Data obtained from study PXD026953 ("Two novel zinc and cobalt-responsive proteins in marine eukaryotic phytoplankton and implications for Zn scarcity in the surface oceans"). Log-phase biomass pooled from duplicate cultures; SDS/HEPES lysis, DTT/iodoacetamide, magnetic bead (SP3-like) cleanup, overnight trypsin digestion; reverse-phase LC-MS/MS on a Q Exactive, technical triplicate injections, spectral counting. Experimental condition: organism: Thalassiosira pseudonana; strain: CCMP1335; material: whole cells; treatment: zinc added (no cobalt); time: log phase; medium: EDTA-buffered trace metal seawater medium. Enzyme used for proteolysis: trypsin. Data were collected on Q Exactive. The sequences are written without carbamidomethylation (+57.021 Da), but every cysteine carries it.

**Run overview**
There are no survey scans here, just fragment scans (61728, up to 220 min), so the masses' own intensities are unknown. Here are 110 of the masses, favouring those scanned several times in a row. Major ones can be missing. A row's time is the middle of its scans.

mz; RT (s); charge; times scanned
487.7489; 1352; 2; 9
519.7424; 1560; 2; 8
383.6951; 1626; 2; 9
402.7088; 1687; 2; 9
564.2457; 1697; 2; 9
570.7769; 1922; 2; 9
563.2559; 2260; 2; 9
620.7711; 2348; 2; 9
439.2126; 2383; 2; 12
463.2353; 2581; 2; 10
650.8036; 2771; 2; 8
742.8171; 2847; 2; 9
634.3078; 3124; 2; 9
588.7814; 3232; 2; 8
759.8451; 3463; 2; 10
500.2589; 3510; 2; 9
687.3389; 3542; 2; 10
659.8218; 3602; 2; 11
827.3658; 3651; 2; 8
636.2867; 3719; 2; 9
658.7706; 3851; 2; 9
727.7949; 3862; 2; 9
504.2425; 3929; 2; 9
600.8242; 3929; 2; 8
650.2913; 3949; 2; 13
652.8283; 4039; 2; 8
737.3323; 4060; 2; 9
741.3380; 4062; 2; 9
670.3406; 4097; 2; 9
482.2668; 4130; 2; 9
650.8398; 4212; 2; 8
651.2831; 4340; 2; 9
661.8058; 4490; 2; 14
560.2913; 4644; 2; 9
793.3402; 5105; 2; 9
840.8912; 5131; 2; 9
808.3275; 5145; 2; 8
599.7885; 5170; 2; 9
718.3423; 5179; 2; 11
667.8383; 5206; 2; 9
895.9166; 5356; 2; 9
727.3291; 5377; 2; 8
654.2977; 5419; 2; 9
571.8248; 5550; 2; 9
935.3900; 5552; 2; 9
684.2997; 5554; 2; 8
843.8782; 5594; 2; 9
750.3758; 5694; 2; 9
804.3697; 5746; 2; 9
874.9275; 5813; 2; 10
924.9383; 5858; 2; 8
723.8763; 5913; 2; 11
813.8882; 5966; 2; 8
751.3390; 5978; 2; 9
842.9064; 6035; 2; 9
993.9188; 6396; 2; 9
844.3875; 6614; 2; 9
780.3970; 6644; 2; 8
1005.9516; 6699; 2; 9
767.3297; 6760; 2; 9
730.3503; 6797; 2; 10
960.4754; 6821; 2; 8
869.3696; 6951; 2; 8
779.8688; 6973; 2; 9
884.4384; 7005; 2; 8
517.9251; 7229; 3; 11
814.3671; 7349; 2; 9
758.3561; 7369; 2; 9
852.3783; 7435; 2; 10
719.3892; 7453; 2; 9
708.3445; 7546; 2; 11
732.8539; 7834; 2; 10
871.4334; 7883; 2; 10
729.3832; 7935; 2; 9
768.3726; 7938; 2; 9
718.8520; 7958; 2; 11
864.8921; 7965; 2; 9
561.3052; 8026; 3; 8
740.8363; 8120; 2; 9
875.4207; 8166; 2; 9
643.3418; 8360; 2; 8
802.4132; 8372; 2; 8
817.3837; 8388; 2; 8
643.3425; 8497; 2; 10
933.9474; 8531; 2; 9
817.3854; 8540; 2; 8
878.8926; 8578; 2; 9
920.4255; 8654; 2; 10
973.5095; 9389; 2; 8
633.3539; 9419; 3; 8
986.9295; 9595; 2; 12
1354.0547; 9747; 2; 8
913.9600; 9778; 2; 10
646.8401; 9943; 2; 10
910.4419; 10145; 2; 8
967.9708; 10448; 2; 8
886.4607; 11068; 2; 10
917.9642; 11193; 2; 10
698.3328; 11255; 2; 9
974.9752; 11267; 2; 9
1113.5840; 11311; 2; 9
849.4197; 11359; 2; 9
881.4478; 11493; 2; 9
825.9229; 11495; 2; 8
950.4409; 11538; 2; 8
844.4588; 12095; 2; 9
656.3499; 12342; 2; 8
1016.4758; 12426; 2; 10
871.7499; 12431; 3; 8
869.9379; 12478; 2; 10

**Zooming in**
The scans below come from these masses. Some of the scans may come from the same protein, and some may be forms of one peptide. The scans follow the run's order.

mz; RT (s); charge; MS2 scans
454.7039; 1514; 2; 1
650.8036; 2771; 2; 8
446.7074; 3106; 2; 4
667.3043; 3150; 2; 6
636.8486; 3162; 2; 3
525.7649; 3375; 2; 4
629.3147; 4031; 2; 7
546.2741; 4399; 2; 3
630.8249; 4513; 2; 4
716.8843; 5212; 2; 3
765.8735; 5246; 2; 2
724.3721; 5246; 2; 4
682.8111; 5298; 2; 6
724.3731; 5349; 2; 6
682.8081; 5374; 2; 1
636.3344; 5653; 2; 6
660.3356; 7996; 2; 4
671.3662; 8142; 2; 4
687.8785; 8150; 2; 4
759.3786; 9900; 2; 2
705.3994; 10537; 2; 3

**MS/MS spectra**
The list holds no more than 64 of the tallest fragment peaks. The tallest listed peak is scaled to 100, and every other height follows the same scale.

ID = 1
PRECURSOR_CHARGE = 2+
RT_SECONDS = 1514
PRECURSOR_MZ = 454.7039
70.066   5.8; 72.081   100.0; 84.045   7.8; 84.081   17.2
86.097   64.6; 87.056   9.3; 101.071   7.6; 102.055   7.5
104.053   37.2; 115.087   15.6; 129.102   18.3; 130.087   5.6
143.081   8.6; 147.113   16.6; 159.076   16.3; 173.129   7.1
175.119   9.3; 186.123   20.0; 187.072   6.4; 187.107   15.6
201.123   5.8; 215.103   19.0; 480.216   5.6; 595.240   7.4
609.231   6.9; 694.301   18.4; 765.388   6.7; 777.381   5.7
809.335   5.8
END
Peak assignments: 147.113 is y1 +K; 480.216 is y4 +AM(+15.99)D; 595.240 is y5 +D; 809.335 is y7 +DV; 215.103 is b2 +VD; 129.102 is y1-H2O; 130.087 is y1-NH3; 187.107 is a2; 159.076 is internal DA-CO; 187.072 is internal DA; 72.081 is imm V; 84.081 is imm K-NH3; 104.053 is imm M
Putative IDs: {"VDVDAM(+15.99)DK": 0.99}
Source protein: Thioredoxin (THAPSDRAFT_41697, B8C830, Thalassiosira pseudonana)

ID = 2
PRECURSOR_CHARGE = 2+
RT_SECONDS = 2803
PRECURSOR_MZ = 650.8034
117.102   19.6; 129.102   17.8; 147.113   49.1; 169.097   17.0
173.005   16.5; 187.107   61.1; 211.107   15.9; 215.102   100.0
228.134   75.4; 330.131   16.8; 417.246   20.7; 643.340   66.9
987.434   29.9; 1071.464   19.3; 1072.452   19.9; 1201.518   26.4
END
Peak assignments: 147.113 is y1 +K; 417.246 is y4 +AAQ; 643.340 is y6 +PE; 987.434 is y9 +DDN; 215.102 is b2 +VD; 129.102 is y1-H2O; 187.107 is a2; 330.131 is internal DVD
Putative IDs: {"VDVDDNPEAAQK": 0.99}
Source protein: Thioredoxin (TRX3, B8C324, Thalassiosira pseudonana)

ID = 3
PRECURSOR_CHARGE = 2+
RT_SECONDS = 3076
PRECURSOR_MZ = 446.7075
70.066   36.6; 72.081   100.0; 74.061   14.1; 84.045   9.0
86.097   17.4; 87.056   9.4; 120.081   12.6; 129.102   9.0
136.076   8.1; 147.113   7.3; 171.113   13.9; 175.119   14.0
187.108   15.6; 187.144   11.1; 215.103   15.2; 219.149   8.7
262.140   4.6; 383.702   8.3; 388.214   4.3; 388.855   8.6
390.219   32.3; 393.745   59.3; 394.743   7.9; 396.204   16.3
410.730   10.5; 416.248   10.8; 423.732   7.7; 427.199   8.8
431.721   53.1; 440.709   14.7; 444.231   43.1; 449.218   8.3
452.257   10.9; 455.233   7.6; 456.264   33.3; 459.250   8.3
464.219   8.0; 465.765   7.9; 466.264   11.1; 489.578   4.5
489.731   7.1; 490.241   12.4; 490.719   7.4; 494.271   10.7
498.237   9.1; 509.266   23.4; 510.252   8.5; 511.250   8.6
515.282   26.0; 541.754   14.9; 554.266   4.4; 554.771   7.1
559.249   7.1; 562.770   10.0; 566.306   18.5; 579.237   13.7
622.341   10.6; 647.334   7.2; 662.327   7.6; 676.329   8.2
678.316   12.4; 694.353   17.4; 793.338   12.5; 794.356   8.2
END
Relative to scan 1, the neutral mass is about 15.99 Da lighter. The peaks in common include that scan's b2 and y1. Shifted by that mass: scan 1's y4 to 464.219, y7 to 793.338.
Peak assignments: 147.113 is y1 +K; 262.140 is y2 +D; 464.219 is y4 +AM; 678.316 is y6 +VD; 793.338 is y7 +D; 215.103 is b2 +VD; 129.102 is y1-H2O; 187.108 is a2; 72.081 is imm V
Putative IDs: {"VDVDAMDK": 0.99}
Source protein: Thioredoxin (THAPSDRAFT_41697, B8C830, Thalassiosira pseudonana)

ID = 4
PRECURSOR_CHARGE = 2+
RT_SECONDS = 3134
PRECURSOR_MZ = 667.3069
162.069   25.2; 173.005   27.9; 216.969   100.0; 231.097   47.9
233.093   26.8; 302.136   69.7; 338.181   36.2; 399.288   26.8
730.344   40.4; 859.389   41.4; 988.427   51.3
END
Peak assignments: 730.344 is y6; 859.389 is y7 +E; 988.427 is y8 +E; 233.093 is b2 +MT
Putative IDs: {"MTIEEENSQPR": 0.90}
Source protein: Homoserine kinase (THAPSDRAFT_28592, B8C5L6, Thalassiosira pseudonana)

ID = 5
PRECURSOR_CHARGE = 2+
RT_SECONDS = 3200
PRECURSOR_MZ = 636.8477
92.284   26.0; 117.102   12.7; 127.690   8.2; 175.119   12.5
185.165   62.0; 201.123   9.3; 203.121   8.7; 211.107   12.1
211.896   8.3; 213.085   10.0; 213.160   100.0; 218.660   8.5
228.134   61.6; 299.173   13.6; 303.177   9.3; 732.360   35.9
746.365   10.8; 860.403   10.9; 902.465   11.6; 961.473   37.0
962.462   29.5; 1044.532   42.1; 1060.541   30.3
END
Peak assignments: 175.119 is y1 +R; 303.177 is y3 +GA; 732.360 is y7; 961.473 is y9 +TQ; 1060.541 is y10 +V; 213.160 is b2 +IV; 185.165 is a2; 201.123 is internal VT
Putative IDs: {"IVVTQATQEGAR": 0.90}
Source protein: Homoserine kinase (THAPSDRAFT_28592, B8C5L6, Thalassiosira pseudonana)

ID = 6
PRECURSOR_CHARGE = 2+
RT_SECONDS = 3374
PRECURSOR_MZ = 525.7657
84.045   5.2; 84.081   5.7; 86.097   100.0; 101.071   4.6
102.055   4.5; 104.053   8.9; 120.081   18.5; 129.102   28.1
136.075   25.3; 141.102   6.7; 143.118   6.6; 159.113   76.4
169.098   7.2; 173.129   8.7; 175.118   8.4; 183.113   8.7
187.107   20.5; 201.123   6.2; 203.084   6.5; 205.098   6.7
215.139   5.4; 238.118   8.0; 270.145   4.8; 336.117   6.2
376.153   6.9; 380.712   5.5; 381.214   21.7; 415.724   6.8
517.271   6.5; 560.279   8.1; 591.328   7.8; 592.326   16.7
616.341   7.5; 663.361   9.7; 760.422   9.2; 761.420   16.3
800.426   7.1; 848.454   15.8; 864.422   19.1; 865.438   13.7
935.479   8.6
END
Peak assignments: none made
Putative IDs: unknown

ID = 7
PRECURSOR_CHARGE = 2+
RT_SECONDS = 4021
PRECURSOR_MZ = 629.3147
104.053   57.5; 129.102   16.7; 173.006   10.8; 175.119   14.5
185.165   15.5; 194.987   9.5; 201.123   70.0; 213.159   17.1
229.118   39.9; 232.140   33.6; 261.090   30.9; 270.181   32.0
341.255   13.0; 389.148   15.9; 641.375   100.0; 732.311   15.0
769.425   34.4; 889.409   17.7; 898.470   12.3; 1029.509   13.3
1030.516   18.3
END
Peak assignments: 175.119 is y1 +R; 232.140 is y2 +G; 641.375 is y6; 769.425 is y7 +Q; 898.470 is y8 +E; 1029.509 is y9 +M; 229.118 is b2 +EV; 201.123 is a2; 261.090 is internal ME; 389.148 is internal MEQ; 104.053 is imm M
Putative IDs: {"EVMEQPQAIGR": 0.99}
Source protein: Glutamine--fructose-6-phosphate aminotransferase [isomerizing] (GFA_2, B8CDW8, Thalassiosira pseudonana)

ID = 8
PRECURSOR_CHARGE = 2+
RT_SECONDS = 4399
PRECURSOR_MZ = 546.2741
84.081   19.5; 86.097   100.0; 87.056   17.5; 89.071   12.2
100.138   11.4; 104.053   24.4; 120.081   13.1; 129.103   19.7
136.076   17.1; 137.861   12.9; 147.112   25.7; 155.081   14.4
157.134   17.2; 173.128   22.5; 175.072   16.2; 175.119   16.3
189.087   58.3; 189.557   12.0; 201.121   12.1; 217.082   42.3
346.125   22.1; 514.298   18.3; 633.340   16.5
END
Peak assignments: none made
Putative IDs: unidentified

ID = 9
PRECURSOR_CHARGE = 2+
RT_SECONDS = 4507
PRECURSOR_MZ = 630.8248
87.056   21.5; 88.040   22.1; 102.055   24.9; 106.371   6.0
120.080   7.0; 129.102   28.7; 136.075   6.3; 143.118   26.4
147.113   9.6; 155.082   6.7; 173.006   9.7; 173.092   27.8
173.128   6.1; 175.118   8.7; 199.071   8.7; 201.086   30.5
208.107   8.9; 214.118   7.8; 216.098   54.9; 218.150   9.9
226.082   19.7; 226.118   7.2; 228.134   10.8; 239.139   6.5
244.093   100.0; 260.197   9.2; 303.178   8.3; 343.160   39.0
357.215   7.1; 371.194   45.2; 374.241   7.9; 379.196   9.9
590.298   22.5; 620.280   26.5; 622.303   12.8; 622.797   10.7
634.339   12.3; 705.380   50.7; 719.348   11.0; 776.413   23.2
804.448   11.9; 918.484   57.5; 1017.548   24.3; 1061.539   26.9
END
Peak assignments: 147.113 is y1 +K; 218.150 is y2 +A; 634.339 is y6; 705.380 is y7 +A; 804.448 is y8 +V; 918.484 is y9 +N; 1017.548 is y10 +V; 244.093 is b2 +NE; 343.160 is b3 +V; 129.102 is y1-H2O; 226.082 is b2-H2O; 87.056 is a1; 216.098 is a2; 622.303 is parent-NH3++; 214.118 is internal VN; 102.055 is imm E
Putative IDs: {"NEVNVASSELAK": 0.99}
Source protein: Uncharacterized protein (THAPSDRAFT_11760, B8CFH0, Thalassiosira pseudonana)

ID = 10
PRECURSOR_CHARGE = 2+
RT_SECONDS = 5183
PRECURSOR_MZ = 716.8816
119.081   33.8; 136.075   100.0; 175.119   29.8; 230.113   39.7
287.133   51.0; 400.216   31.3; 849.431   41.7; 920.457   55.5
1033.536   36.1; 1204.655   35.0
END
Peak assignments: 849.431 is y8; 920.457 is y9 +A; 1033.536 is y10 +I; 230.113 is b2 +TQ; 287.133 is b3 +G; 400.216 is b4 +L
Putative IDs: {"TQGLIAISQSGETK": 0.90}
Source protein: Glutamine--fructose-6-phosphate aminotransferase [isomerizing] (GFA_2, B8CDW8, Thalassiosira pseudonana)

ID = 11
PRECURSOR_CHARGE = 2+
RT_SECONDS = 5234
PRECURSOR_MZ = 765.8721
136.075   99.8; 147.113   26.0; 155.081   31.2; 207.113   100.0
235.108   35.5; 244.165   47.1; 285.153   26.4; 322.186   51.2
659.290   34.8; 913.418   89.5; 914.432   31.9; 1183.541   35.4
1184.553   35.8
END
Peak assignments: 147.113 is y1 +K; 244.165 is y2 +P; 913.418 is y8; 1183.541 is y11 +GNV; 235.108 is b2 +AY; 207.113 is a2; 285.153 is internal IGN; 136.075 is imm Y; 1184.553 is y11 iso1
Putative IDs: {"AYIGNVVDNPDEPK": 0.90}
Source protein: C2H2-type domain-containing protein (THAPSDRAFT_23857, B8C7G1, Thalassiosira pseudonana)

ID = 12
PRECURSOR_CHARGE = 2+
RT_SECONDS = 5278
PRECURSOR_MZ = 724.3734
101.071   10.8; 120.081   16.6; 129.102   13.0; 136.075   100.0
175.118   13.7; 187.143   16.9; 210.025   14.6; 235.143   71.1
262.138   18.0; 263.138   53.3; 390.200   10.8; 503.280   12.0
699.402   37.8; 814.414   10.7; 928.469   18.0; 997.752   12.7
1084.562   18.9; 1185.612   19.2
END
Peak assignments: 262.138 is y2 +DK; 390.200 is y3 +Q; 503.280 is y4 +L; 699.402 is y6 +PV; 928.469 is y8 +ND; 1084.562 is y10 +GV; 1185.612 is y11 +T; 263.138 is b2 +VY; 129.102 is y1-H2O; 235.143 is a2; 101.071 is imm Q; 136.075 is imm Y
Putative IDs: {"VYTGVNDPVLQDK": 0.99}
Source protein: glucose-6-phosphate 1-epimerase (THAPSDRAFT_31636, B8BQI4, Thalassiosira pseudonana)

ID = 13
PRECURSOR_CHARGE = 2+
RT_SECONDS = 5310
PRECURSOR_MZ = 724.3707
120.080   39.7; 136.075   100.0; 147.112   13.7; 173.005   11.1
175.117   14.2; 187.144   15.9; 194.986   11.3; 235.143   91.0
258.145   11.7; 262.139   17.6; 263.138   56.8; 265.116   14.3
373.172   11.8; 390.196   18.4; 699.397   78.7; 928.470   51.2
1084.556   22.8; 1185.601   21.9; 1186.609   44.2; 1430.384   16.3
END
Same precursor as scan 12. The peaks in common include scan 12's b2, y2, y3, y6, y8, y10 and y11.
Peak assignments: 147.112 is y1 +K; 262.139 is y2 +D; 390.196 is y3 +Q; 699.397 is y6 +PVL; 928.470 is y8 +ND; 1084.556 is y10 +GV; 1185.601 is y11 +T; 263.138 is b2 +VY; 1186.609 is b11; 373.172 is y3-NH3; 235.143 is a2; 258.145 is internal TGV; 265.116 is internal YT; 136.075 is imm Y
Putative IDs: {"VYTGVNDPVLQDK": 0.90}
Source protein: glucose-6-phosphate 1-epimerase (THAPSDRAFT_31636, B8BQI4, Thalassiosira pseudonana)

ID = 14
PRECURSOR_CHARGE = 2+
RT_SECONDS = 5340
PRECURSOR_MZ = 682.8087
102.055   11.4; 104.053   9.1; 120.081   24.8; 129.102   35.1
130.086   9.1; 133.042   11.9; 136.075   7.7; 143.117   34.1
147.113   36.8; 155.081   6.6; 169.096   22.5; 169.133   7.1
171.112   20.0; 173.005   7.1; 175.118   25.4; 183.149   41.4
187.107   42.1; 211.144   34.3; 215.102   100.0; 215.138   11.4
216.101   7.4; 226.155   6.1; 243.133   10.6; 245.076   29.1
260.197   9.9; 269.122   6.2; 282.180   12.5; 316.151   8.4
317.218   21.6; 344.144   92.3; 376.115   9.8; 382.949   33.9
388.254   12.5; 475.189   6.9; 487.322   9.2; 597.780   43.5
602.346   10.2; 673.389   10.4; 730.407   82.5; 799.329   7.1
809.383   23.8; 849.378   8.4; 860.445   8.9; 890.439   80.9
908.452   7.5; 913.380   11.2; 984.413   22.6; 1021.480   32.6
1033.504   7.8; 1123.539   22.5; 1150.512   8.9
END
Peak assignments: 147.113 is y1 +K; 260.197 is y2 +L; 317.218 is y3 +G; 388.254 is y4 +A; 487.322 is y5 +V; 602.346 is y6 +N(+0.98); 673.389 is y7 +A; 730.407 is y8 +G; 890.439 is y9 +C; 1021.480 is y10 +M; 1150.512 is y11 +E; 215.102 is b2 +VD; 344.144 is b3 +E; 475.189 is b4 +M; 129.102 is y1-H2O; 130.086 is y1-NH3; 187.107 is a2; 316.151 is a3; 143.117 is internal VA-CO; 171.112 is internal VA; 245.076 is internal DE; 376.115 is internal DEM; 102.055 is imm E; 104.053 is imm M; 133.042 is imm C(cam)
Putative IDs: {"VDEMCGAN(+0.98)VAGLK": 0.99}
Source protein: Thioredoxin (THAPSDRAFT_41697, B8C830, Thalassiosira pseudonana)

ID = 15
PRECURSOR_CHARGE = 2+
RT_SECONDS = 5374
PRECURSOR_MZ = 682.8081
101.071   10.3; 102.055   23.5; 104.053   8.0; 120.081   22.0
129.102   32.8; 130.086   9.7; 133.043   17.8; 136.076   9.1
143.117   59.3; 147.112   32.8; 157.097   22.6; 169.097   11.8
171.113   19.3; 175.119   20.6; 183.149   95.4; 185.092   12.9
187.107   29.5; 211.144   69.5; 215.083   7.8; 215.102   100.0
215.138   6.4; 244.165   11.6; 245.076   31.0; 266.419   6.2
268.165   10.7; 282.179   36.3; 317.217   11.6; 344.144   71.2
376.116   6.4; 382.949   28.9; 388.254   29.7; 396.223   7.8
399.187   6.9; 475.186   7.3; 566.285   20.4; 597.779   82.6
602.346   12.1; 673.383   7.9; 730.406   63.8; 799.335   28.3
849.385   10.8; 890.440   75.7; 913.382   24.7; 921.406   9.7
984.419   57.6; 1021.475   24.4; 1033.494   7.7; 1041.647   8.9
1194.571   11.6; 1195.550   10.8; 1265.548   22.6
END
Same precursor as scan 14. The peaks in common include scan 14's y1, y3, y4, y6, y7, y8, y9 and y10.
Peak assignments: 147.112 is y1 +K; 317.217 is y3 +GL; 388.254 is y4 +A; 602.346 is y6 +N(+0.98)V; 673.383 is y7 +A; 730.406 is y8 +G; 890.440 is y9 +C; 1021.475 is y10 +M; 1265.548 is y12 +DE; 215.102 is b2 +VD; 344.144 is b3 +E; 475.186 is b4 +M; 129.102 is y1-H2O; 130.086 is y1-NH3; 187.107 is a2; 376.116 is internal DEM; 102.055 is imm E; 104.053 is imm M; 133.043 is imm C(cam)
Putative IDs: {"VDEMCGAN(+0.98)VAGLK": 0.95}
Source protein: Thioredoxin (THAPSDRAFT_41697, B8C830, Thalassiosira pseudonana)

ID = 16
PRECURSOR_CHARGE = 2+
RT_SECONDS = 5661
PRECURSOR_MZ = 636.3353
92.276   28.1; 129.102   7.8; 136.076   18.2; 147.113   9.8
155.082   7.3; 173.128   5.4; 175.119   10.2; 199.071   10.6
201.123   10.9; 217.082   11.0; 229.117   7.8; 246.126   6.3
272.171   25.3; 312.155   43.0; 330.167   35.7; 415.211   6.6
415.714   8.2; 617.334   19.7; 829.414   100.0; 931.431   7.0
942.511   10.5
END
Peak assignments: 147.113 is y1 +K; 829.414 is y6; 415.211 is y6++; 942.511 is y7 +L; 229.117 is b2 +LD; 330.167 is b3 +T; 129.102 is y1-H2O; 312.155 is b3-H2O; 201.123 is a2; 199.071 is internal DT-H2O; 217.082 is internal DT; 136.076 is imm Y
Putative IDs: {"LDTLDRYFTK": 0.55}
Source protein: Orc1-like AAA ATPase domain-containing protein (THAPSDRAFT_1870, B8BS60, Thalassiosira pseudonana), if the peptide is right

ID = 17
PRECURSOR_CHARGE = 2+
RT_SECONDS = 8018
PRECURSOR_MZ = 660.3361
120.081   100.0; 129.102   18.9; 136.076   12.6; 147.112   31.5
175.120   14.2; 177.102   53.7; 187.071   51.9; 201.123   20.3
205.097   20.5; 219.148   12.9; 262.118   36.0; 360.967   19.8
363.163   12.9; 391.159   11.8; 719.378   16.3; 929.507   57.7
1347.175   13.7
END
Peak assignments: 147.112 is y1 +K; 719.378 is y7; 929.507 is y9 +PI; 205.097 is b2 +GF; 262.118 is b3 +G; 391.159 is b4 +E; 129.102 is y1-H2O; 177.102 is a2; 363.163 is a4; 187.071 is internal GE; 120.081 is imm F
Putative IDs: {"GFGEPIAMEGALK": 0.90}
Source protein: Glutamine--fructose-6-phosphate aminotransferase [isomerizing] (GFA_2, B8CDW8, Thalassiosira pseudonana)

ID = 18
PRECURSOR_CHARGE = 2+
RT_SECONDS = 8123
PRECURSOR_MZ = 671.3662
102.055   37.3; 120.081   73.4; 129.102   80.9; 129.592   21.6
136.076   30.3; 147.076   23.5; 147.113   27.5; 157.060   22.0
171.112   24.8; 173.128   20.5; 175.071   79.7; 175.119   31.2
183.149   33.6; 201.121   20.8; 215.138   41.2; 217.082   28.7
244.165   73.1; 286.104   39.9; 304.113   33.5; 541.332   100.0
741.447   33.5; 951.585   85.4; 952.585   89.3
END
Peak assignments: 147.113 is y1 +K; 244.165 is y2 +P; 541.332 is y5 +PSL; 741.447 is y7 +SL; 951.585 is y9 +PI; 175.071 is b2 +SS; 304.113 is b3 +E; 129.102 is y1-H2O; 157.060 is b2-H2O; 286.104 is b3-H2O; 147.076 is a2; 173.128 is internal IS-CO; 201.121 is internal IS; 217.082 is internal SE; 102.055 is imm E; 952.585 is y9 iso1
Putative IDs: {"SSESPISLPSLPK": 0.99}
Source protein: Uncharacterized protein (THAPSDRAFT_10647, B8CE49, Thalassiosira pseudonana)

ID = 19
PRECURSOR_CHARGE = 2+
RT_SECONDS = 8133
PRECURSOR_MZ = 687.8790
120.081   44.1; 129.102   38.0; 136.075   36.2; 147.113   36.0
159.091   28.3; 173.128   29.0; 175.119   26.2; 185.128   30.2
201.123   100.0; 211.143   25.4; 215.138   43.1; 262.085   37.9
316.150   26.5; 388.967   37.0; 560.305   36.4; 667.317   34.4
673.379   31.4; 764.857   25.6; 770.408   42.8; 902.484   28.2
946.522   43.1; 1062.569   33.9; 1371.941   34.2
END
Peak assignments: 147.113 is y1 +K; 560.305 is y6; 673.379 is y7 +L; 946.522 is y10 +TAT; 201.123 is b2 +LS; 129.102 is y1-H2O; 316.150 is y3-NH3; 173.128 is a2
Putative IDs: {"LSLDTATLGGLDAK": 0.90}
Source protein: Glutamine--fructose-6-phosphate aminotransferase [isomerizing] (GFA_2, B8CDW8, Thalassiosira pseudonana)

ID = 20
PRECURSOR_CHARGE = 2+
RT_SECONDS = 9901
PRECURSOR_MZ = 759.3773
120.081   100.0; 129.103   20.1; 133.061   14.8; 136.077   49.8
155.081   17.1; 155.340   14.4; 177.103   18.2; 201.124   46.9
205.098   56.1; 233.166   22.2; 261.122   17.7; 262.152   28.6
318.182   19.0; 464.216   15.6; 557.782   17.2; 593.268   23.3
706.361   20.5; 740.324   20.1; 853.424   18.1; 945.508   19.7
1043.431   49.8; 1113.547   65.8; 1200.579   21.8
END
Peak assignments: 706.361 is y6; 853.424 is y7 +F; 1113.547 is y9 +PY; 1200.579 is y10 +S; 205.098 is b2 +GF; 318.182 is b3 +I; 129.103 is y1-H2O; 177.103 is a2; 201.124 is internal IS; 261.122 is internal PY; 120.081 is imm F; 136.077 is imm Y
Putative IDs: {"GFISPYFITDTEK": 0.99}
Source protein: Chaperonin GroEL, chloroplastic (groEL, A0T0X0, Thalassiosira pseudonana)

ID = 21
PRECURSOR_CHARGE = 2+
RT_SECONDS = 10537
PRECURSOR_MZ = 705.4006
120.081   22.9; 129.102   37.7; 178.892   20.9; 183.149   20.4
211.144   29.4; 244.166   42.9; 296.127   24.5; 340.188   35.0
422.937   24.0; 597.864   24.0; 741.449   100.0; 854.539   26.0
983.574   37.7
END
Peak assignments: 244.166 is y2 +PK; 741.449 is y7; 854.539 is y8 +L; 983.574 is y9 +E; 129.102 is y1-H2O; 296.127 is b3-H2O; 183.149 is internal PL-CO; 211.144 is internal PL; 340.188 is internal PLE
Putative IDs: {"ESPLELPSLSLPK": 0.90}
Source protein: Uncharacterized protein (THAPSDRAFT_10647, B8CE49, Thalassiosira pseudonana)

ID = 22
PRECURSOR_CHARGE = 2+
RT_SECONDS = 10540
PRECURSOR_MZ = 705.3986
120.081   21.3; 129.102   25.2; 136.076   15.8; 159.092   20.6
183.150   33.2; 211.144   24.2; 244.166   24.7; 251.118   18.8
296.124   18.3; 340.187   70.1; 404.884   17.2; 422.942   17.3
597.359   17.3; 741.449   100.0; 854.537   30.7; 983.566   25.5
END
The same precursor as scan 21 and at about the same time. The peaks in common include scan 21's y2, y7, y8 and y9.
Peak assignments: 244.166 is y2 +PK; 741.449 is y7; 854.537 is y8 +L; 983.566 is y9 +E; 597.359 is y11++ +PL; 129.102 is y1-H2O; 296.124 is b3-H2O; 183.150 is internal PL-CO; 211.144 is internal PL; 340.187 is internal PLE
Putative IDs: {"ESPLELPSLSLPK": 0.90}
Source protein: Uncharacterized protein (THAPSDRAFT_10647, B8CE49, Thalassiosira pseudonana)

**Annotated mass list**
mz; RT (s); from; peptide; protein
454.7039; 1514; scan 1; VDVDAM(+15.99)DK; Thioredoxin (B8C830)
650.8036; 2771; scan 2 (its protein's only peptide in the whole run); VDVDDNPEAAQK; TRX3 (rests on one peptide)
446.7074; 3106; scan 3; VDVDAMDK; Thioredoxin (B8C830)
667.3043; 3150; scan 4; MTIEEENSQPR; Homoserine kinase (B8C5L6)
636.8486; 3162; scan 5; IVVTQATQEGAR; Homoserine kinase (B8C5L6)
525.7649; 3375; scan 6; unknown; -
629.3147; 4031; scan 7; EVMEQPQAIGR; Glutamine--fructose-6-phosphate aminotransferase [isomerizing] (B8CDW8)
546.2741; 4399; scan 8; unknown; -
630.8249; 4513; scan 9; NEVNVASSELAK; Uncharacterized protein (B8CFH0)
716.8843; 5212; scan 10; TQGLIAISQSGETK; Glutamine--fructose-6-phosphate aminotransferase [isomerizing] (B8CDW8)
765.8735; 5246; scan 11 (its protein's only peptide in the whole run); AYIGNVVDNPDEPK; C2H2-type domain-containing protein (B8C7G1) (rests on one peptide)
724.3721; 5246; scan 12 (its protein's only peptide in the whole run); VYTGVNDPVLQDK; glucose-6-phosphate 1-epimerase (B8BQI4) (rests on one peptide)
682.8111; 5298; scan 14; VDEMCGAN(+0.98)VAGLK; Thioredoxin (B8C830)
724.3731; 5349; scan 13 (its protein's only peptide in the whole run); VYTGVNDPVLQDK; glucose-6-phosphate 1-epimerase (B8BQI4) (rests on one peptide)
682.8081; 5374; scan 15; VDEMCGAN(+0.98)VAGLK; Thioredoxin (B8C830)
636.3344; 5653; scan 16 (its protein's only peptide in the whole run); LDTLDRYFTK (uncertain); Orc1-like AAA ATPase domain-containing protein (B8BS60), if the peptide is right (rests on one peptide)
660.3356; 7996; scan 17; GFGEPIAMEGALK; Glutamine--fructose-6-phosphate aminotransferase [isomerizing] (B8CDW8)
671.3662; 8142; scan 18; SSESPISLPSLPK; Uncharacterized protein (B8CE49)
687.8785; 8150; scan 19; LSLDTATLGGLDAK; Glutamine--fructose-6-phosphate aminotransferase [isomerizing] (B8CDW8)
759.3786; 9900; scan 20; GFISPYFITDTEK; groEL
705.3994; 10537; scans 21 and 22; ESPLELPSLSLPK; Uncharacterized protein (B8CE49)

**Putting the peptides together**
- Scans 1, 3, 14 and 15: 2 peptides of Thioredoxin (THAPSDRAFT_41697, B8C830, Thalassiosira pseudonana). These scans cover residues 57-64 and 86-98 of its 105 residues.
- Scans 4 and 5: 2 peptides of Homoserine kinase (THAPSDRAFT_28592, B8C5L6, Thalassiosira pseudonana). These scans cover residues 17-27 and 328-339 of its 358 residues.
- Scans 7, 10, 17 and 19: 4 peptides of Glutamine--fructose-6-phosphate aminotransferase [isomerizing] (GFA_2, B8CDW8, Thalassiosira pseudonana). These scans cover residues 342-352, 360-373, 432-445 and 569-581 of its 705 residues.
- Scans 18, 21 and 22: 2 peptides of Uncharacterized protein (THAPSDRAFT_10647, B8CE49, Thalassiosira pseudonana). These scans cover residues 232-244 and 522-534 of its 1576 residues.